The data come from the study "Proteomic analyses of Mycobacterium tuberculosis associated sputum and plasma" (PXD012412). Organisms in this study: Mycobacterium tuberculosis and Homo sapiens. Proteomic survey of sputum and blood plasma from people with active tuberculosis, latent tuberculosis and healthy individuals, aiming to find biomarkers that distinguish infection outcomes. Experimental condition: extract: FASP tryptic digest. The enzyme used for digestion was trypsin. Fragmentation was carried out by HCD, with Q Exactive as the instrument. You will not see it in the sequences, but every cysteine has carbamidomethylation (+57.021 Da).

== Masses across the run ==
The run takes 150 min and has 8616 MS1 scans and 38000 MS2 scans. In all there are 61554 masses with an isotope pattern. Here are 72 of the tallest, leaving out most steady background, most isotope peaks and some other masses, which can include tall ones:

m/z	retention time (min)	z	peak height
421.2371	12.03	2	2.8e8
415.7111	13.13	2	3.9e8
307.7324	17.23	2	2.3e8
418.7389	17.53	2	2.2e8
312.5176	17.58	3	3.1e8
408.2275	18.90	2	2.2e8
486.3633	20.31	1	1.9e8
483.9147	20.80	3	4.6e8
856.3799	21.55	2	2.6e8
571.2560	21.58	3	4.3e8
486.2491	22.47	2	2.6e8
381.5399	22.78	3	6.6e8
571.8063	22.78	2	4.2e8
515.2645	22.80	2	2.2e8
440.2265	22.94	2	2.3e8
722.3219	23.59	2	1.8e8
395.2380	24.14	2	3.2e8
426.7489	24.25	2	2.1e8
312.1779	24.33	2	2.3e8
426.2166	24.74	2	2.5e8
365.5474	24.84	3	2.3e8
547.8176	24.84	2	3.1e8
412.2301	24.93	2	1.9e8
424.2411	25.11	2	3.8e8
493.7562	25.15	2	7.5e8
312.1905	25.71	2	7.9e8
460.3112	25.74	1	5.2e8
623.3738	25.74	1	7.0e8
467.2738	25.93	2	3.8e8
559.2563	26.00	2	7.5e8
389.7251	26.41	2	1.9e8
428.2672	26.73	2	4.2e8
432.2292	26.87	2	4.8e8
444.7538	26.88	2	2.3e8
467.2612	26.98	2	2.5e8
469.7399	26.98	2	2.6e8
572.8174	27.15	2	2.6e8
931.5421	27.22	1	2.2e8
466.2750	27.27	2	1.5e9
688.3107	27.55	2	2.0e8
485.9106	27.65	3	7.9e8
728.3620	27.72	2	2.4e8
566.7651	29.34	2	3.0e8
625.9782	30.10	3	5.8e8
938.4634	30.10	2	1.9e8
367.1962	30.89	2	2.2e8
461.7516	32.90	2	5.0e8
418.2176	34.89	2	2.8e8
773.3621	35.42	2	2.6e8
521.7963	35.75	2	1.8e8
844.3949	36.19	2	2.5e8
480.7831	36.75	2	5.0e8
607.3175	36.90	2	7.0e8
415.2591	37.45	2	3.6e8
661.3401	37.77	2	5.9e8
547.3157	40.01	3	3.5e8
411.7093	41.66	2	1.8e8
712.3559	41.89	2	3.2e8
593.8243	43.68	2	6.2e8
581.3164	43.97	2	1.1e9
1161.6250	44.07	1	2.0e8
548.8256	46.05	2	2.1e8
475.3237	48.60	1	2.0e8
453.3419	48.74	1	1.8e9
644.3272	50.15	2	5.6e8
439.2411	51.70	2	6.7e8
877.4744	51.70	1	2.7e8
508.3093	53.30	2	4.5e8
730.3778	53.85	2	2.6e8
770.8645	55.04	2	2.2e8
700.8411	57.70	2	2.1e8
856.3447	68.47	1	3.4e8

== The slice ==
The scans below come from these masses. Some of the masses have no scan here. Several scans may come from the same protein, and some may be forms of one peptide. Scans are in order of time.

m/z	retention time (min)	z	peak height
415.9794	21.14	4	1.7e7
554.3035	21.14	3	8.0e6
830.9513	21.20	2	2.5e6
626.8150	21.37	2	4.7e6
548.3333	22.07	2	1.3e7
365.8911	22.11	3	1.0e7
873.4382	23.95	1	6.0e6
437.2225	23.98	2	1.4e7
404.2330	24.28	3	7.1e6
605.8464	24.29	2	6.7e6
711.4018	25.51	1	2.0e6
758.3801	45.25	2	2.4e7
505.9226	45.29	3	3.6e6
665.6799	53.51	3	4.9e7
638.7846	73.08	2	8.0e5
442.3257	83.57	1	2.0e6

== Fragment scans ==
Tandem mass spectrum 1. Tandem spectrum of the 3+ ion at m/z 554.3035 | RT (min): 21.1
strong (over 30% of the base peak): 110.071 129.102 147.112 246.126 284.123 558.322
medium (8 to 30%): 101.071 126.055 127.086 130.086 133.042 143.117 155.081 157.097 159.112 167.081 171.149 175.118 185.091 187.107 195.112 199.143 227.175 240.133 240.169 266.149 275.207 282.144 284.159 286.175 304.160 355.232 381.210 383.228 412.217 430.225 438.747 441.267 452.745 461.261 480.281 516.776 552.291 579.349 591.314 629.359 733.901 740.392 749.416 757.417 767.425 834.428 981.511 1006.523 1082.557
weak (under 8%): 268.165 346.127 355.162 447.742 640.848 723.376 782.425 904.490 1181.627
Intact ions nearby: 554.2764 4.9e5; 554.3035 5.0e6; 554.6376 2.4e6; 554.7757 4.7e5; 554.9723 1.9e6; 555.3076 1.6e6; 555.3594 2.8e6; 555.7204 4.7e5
Assignment: PPSVVVTSHQAPGEKK (99%)
Source protein: Zinc-alpha-2-glycoprotein (AZGP1, P25311)
Peak assignments: 129.102: y1-H2O, 110.071: immonium H, 558.322: y5, 284.123: internal PGE, 147.112: y1, 629.359: y6, 130.086: y1-NH3, 275.207: y2, 284.159: internal PSV, 185.091: internal PS, 516.776: b10++, 412.217: internal PGEK, 266.149: internal PSV-H2O, 480.281: b5, 167.081: internal PS-H2O, 383.228: internal PSVV, 127.086: internal PG-CO, 157.097: internal PS-CO, 1082.557: y10, 740.392: y7-NH3, 187.107: internal SV, 155.081: internal PG, 381.210: b4, 101.071: immonium Q, 159.112: internal SV-CO, 767.425: b8, 552.291: b11++, 591.314: y11++, 733.901: y14++, 749.416: b8-H2O, 579.349: b6, 199.143: internal VV, 757.417: y7, 195.112: b2, 286.175: internal SVV, 171.149: internal VV-CO, 452.745: b9++, 282.144: b3, 981.511: y9, 1181.627: y11, 782.425: y15++, 640.848: y12++, 904.490: b9, 447.742: y8++, 268.165: internal SVV-H2O, 355.162: internal APGE

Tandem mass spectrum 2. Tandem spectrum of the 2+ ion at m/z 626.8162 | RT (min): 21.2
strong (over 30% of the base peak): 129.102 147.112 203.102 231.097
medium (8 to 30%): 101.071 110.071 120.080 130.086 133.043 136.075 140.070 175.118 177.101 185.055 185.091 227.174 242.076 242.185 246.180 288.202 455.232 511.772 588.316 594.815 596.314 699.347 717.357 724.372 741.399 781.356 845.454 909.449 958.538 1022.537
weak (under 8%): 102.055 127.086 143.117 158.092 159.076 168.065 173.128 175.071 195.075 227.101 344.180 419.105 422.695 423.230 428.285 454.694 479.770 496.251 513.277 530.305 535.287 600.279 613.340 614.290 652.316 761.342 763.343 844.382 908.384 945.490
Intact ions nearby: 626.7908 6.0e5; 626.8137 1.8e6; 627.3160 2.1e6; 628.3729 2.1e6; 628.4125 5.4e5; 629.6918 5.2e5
Assignment: TELKECM(+15.99)VVK (99%)
Source protein: Prolactin-inducible protein (PIP, P12273)
Peak assignments: 129.102: y1-H2O, 231.097: b2, 203.102: a2, 147.112: y1, 717.357: y6-CH4SO, 130.086: y1-NH3, 781.356: y6, 845.454: y7-CH4SO, 246.180: y2, 958.538: y8-CH4SO, 594.815: precursor-CH4SO++, 909.449: y7, 455.232: y7++, 588.316: y5-CH4SO, 511.772: y8++, 1022.537: y8, 133.043: immonium C(cam), 479.770: y8-CH4SO++, 652.316: y5, 423.230: y7-CH4SO++, 844.382: b7-CH4SO, 763.343: y6-H2O, 102.055: immonium E, 454.694: b7++, 344.180: b3, 908.384: b7, 428.285: y4-CH4SO, 761.342: b6

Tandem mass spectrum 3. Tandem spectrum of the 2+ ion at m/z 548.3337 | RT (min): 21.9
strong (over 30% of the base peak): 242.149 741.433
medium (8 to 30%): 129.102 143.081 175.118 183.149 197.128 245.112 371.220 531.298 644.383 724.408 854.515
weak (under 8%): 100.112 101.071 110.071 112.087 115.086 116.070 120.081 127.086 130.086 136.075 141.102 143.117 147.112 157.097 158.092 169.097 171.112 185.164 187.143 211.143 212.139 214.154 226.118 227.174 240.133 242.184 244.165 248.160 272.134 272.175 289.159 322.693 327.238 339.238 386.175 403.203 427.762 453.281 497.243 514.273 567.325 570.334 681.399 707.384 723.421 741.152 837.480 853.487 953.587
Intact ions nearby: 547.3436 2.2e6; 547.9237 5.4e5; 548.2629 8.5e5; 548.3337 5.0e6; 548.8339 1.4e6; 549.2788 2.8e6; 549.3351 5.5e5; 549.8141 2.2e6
Assignment: AAVIPIKNNR (99%)
Source protein: Prolactin-inducible protein (PIP, P12273)
Peak assignments: 741.433: y6, 242.149: b3, 371.220: y6++, 143.081: b2, 531.298: y4, 183.149: internal IP-CO, 854.515: y7, 175.118: y1, 724.408: y6-NH3, 644.383: y5, 115.086: a2, 403.203: y3, 211.143: internal IP, 427.762: y7++, 514.273: y4-NH3, 953.587: y8, 158.092: y1-NH3, 112.087: immonium R-NH3, 143.117: internal AV-CO, 386.175: y3-NH3, 171.112: internal AV, 339.238: internal PIK, 322.693: y5++, 242.184: internal IK, 289.159: y2, 214.154: a3, 272.134: y2-NH3, 567.325: internal PIKNN, 453.281: internal PIKN

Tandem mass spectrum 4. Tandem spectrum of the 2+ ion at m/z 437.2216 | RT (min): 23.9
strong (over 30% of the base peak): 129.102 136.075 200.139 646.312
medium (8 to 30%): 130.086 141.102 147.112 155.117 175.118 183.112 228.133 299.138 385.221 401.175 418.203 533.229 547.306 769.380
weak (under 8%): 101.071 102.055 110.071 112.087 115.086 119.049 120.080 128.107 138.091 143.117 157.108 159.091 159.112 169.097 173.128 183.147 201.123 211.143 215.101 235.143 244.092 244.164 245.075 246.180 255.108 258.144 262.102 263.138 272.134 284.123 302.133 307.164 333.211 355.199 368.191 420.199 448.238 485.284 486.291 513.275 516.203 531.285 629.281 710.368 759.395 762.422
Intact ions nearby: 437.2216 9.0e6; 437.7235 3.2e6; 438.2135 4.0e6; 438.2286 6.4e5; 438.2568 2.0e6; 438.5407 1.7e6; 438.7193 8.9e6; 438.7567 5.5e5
Assignment: NILDRQD (99%)
Source protein: Zinc-alpha-2-glycoprotein (AZGP1, P25311)
Peak assignments: 200.139: a2, 646.312: y5, 533.229: y4, 418.203: y3, 401.175: y3-NH3, 228.133: b2, 513.275: internal LDRQ, 245.075: y2-NH3, 516.203: y4-NH3, 101.071: immonium Q, 244.092: y2-H2O, 112.087: immonium R-NH3, 629.281: y5-NH3, 262.102: y2, 759.395: y6

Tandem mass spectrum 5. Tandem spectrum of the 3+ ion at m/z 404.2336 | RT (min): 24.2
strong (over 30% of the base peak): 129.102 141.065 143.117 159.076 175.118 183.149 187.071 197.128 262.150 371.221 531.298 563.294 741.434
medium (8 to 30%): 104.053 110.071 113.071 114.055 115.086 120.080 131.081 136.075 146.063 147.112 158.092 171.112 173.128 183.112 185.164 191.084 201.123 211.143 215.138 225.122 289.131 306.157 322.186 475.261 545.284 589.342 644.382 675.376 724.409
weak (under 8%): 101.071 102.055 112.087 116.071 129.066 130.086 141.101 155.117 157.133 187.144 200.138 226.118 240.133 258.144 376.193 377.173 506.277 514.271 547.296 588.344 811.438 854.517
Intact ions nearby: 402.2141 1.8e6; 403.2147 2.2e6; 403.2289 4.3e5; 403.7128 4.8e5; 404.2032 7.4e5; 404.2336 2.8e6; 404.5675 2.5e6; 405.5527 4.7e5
Against scan 3, this peptide measures about 115.03 Da heavier. Shared peaks include that scan's y1, y4, y5, y6, y6++ and y7.
Assignment: DAAVIPIKNNR (99%)
Source protein: Prolactin-inducible protein (PIP, P12273)
Peak assignments: 159.076: a2, 741.434: y6, 175.118: y1, 531.298: y4, 371.221: y6++, 187.071: b2, 644.382: y5, 158.092: y1-NH3, 724.409: y6-NH3, 514.271: y4-NH3, 854.517: y7, 112.087: immonium R-NH3

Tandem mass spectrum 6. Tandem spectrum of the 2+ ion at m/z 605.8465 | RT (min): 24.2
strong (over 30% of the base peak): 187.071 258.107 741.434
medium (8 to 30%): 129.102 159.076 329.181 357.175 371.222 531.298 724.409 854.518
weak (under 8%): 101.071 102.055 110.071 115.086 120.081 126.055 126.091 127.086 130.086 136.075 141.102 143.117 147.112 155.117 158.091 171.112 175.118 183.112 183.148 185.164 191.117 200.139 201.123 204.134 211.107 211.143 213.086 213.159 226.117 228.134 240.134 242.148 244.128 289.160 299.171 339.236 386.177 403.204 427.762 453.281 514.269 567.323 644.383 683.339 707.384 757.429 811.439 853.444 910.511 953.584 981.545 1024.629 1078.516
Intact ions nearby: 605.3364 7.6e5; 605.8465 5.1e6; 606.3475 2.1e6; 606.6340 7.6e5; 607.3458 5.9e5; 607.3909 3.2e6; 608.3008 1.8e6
The same neutral mass as scan 5, at another charge and at about the same time. Shared peaks include that scan's b2, y1, y4, y5, y6, y6++ and y7.
Assignment: DAAVIPIKNNR (99%)
Source protein: Prolactin-inducible protein (PIP, P12273)
Peak assignments: 741.434: y6, 258.107: b3, 187.071: b2, 357.175: b4, 854.518: y7, 371.222: y6++, 159.076: a2, 329.181: a4, 724.409: y6-NH3, 531.298: y4, 175.118: y1, 953.584: y8, 183.148: internal IP-CO, 185.164: internal VI-CO, 644.383: y5, 143.117: internal AV-CO, 427.762: y7++, 211.143: internal IP, 171.112: internal AV, 403.204: y3, 242.148: internal AAV, 514.269: y4-NH3, 213.159: internal VI, 158.091: y1-NH3, 1024.629: y9, 339.236: internal PIK, 567.323: internal PIKNN, 453.281: internal PIKN, 386.177: y3-NH3, 289.160: y2

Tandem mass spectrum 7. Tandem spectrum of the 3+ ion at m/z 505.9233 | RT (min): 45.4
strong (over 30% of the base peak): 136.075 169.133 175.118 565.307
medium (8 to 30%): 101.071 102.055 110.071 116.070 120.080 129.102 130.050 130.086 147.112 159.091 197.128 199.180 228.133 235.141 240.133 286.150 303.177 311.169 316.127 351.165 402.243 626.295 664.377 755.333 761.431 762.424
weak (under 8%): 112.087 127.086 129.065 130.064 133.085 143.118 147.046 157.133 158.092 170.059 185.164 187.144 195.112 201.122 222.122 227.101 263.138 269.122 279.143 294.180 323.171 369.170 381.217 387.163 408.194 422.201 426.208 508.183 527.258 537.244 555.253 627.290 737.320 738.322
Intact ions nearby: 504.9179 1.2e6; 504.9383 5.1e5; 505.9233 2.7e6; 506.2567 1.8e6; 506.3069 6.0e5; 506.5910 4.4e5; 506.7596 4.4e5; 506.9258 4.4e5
Assignment: (-17.03)-QKWEAEPVYVQR (99%)
Source protein: Zinc-alpha-2-glycoprotein (AZGP1, P25311)
Peak assignments: 565.307: y4, 136.075: immonium Y, 175.118: y1, 169.133: internal PV-CO, 761.431: y6, 402.243: y3, 102.055: immonium E, 664.377: y5, 755.333: b6, 159.091: immonium W, 303.177: y2, 197.128: internal PV, 235.141: internal VY-CO, 286.150: y2-NH3, 626.295: b5, 240.133: b2, 101.071: immonium Q, 316.127: internal WE, 228.133: internal VQ, 158.092: y1-NH3, 426.208: b3, 555.253: b4, 269.122: b4-H2O++, 537.244: b4-H2O, 387.163: internal WEA, 527.258: a4, 263.138: internal VY, 112.087: immonium R-NH3, 227.101: internal EP, 737.320: b6-H2O, 222.122: b2-H2O, 381.217: y6++

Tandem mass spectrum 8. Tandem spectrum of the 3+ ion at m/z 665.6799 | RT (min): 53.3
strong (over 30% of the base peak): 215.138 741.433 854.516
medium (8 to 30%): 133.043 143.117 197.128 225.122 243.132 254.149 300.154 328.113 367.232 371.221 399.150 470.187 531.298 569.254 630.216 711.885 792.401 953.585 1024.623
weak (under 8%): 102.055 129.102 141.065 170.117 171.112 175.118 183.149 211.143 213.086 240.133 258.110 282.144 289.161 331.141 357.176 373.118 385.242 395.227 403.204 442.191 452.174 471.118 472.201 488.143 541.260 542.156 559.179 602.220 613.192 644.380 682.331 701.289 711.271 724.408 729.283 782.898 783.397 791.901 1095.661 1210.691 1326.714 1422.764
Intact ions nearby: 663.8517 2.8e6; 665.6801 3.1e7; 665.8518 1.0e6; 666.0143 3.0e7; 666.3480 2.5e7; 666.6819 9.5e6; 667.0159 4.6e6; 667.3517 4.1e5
Compared with scan 5, the neutral mass is about 784.34 Da heavier. Recurring here: scan 5's y1, y4, y5, y6, y6++ and y7.
Assignment: ELGICPDDAAVIPIKNNR (99%)
Source protein: Prolactin-inducible protein (PIP, P12273)
Peak assignments: 741.433: y6, 215.138: a2, 854.516: y7, 225.122: b2-H2O, 133.043: immonium C(cam), 143.117: internal LG-CO, 953.585: y8, 328.113: internal PDD, 470.187: internal PDDAA, 569.254: internal PDDAAV, 300.154: b3, 1024.623: y9, 711.885: y13++, 371.221: y6++, 399.150: internal PDDA, 531.298: y4, 792.401: y14++ isotope, 243.132: b2, 724.408: y6-NH3, 1095.661: y10, 791.901: y14++, 488.143: internal CPDD, 282.144: b3-H2O, 183.149: internal IP-CO, 373.118: internal CPD, 403.204: y3, 644.380: y5, 395.227: b4-H2O, 175.118: y1, 171.112: internal LG, 213.086: internal PD, 1422.764: y13, 331.141: internal GIC, 783.397: y14-H2O++ isotope, 1210.691: y11, 102.055: a1, 357.176: internal DAAV, 289.161: y2, 211.143: internal IP, 782.898: y14-H2O++

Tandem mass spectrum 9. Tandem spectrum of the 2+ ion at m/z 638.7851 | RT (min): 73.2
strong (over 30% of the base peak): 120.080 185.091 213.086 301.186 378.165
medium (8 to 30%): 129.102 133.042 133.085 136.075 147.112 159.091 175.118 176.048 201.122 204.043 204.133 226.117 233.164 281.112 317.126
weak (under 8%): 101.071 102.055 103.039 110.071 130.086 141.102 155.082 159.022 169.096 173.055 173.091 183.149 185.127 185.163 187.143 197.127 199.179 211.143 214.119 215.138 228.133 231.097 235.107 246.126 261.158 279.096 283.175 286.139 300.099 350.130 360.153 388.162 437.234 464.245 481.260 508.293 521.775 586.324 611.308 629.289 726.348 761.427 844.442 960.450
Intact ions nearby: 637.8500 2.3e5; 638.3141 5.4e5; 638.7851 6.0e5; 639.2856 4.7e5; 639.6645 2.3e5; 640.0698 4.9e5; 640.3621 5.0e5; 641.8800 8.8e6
Assignment: (+43.01)-CLAYDFYPGK (90%)
Source protein: Zinc-alpha-2-glycoprotein (AZGP1, P25311)
Peak assignments: 301.186: y3, 120.080: immonium F, 204.043: b1, 136.075: immonium Y, 133.042: immonium C(cam), 317.126: b2, 176.048: a1, 129.102: y1-H2O, 147.112: y1, 204.133: y2, 388.162: b3, 130.086: y1-NH3, 464.245: y4, 350.130: internal AYD, 960.450: y8, 726.348: y6, 611.308: y5, 283.175: y3-H2O

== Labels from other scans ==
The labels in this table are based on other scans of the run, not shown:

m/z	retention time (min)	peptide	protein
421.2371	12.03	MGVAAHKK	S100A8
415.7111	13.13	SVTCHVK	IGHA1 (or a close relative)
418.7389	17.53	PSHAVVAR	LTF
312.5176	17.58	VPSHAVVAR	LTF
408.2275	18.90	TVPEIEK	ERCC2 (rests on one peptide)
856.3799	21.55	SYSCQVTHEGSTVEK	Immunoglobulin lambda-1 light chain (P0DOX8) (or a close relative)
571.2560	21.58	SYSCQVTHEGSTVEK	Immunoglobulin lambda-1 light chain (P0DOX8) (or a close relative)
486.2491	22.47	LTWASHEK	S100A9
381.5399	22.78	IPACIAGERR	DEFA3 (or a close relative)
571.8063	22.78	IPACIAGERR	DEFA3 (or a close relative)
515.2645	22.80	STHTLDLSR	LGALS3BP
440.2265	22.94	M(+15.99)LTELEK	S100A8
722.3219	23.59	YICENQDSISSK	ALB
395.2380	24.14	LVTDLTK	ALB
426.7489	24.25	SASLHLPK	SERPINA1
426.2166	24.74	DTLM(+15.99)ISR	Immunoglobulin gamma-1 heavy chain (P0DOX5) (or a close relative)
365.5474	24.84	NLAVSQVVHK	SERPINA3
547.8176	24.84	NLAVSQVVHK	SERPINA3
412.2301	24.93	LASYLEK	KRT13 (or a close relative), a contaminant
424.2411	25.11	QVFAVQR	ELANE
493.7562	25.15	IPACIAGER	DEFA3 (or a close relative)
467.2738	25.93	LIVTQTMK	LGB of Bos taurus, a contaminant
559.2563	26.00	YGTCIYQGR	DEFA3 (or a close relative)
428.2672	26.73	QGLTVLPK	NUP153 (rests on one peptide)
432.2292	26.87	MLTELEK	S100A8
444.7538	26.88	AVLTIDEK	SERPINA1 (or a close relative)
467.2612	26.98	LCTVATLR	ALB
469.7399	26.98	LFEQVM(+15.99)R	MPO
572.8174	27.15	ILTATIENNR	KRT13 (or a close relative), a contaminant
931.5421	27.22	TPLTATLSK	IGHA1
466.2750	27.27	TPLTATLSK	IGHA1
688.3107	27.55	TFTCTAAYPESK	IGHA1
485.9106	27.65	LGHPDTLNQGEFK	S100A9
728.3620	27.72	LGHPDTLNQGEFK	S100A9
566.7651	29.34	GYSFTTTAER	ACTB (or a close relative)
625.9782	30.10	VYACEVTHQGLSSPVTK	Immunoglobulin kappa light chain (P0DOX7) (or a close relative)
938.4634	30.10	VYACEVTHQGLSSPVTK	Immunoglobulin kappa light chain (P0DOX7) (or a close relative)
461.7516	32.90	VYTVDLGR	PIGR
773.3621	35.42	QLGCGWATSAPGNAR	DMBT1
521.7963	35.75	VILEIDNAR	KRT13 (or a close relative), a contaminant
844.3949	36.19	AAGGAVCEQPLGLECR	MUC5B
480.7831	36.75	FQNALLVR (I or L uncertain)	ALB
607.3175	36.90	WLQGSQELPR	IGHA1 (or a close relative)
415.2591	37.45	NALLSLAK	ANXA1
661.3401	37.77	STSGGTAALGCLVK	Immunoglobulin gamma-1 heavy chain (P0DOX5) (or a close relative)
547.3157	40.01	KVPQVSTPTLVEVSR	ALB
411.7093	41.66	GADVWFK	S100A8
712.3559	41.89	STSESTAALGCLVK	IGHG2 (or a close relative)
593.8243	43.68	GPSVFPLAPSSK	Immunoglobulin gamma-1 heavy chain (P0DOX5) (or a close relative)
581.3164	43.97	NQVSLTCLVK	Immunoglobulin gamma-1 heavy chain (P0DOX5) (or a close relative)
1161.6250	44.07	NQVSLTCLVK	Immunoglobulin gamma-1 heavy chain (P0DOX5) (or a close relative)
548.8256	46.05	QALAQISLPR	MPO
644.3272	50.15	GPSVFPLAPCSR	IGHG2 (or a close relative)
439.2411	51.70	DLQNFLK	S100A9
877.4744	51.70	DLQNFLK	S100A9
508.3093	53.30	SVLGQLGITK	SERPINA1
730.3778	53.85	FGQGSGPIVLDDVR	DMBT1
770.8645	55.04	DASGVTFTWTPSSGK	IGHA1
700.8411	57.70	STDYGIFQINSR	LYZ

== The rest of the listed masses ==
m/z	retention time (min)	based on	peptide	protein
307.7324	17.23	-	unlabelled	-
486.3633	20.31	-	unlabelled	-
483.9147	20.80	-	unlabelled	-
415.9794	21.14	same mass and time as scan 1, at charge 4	PPSVVVTSHQAPGEKK	AZGP1
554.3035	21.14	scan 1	PPSVVVTSHQAPGEKK	AZGP1
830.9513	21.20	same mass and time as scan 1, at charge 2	PPSVVVTSHQAPGEKK	AZGP1
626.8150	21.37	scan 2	TELKECM(+15.99)VVK	PIP
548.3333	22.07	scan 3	AAVIPIKNNR	PIP
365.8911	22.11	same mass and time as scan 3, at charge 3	AAVIPIKNNR	PIP
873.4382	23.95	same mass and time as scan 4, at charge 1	NILDRQD	AZGP1
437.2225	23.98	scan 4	NILDRQD	AZGP1
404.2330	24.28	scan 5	DAAVIPIKNNR	PIP
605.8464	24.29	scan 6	DAAVIPIKNNR	PIP
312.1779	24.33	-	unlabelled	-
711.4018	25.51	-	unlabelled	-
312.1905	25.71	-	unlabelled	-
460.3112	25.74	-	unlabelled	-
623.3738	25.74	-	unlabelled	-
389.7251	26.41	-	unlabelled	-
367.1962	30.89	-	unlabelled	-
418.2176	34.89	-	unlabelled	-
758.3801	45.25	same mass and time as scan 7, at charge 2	(-17.03)-QKWEAEPVYVQR	AZGP1
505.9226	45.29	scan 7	(-17.03)-QKWEAEPVYVQR	AZGP1
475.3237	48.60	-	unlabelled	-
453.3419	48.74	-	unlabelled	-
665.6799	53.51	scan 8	ELGICPDDAAVIPIKNNR	PIP
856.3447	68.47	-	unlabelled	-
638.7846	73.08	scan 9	(+43.01)-CLAYDFYPGK	AZGP1
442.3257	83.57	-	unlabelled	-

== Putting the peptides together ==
- Scans 1, 4, 7 and 9: 4 peptides of Zinc-alpha-2-glycoprotein (AZGP1, P25311). These scans cover residues 166-177, 199-221 and 225-234 of its 298 residues.
- Scans 2, 3, 5, 6 and 8: 4 peptides of Prolactin-inducible protein (PIP, P12273). These scans cover residues 60-69 and 119-136 of its 146 residues.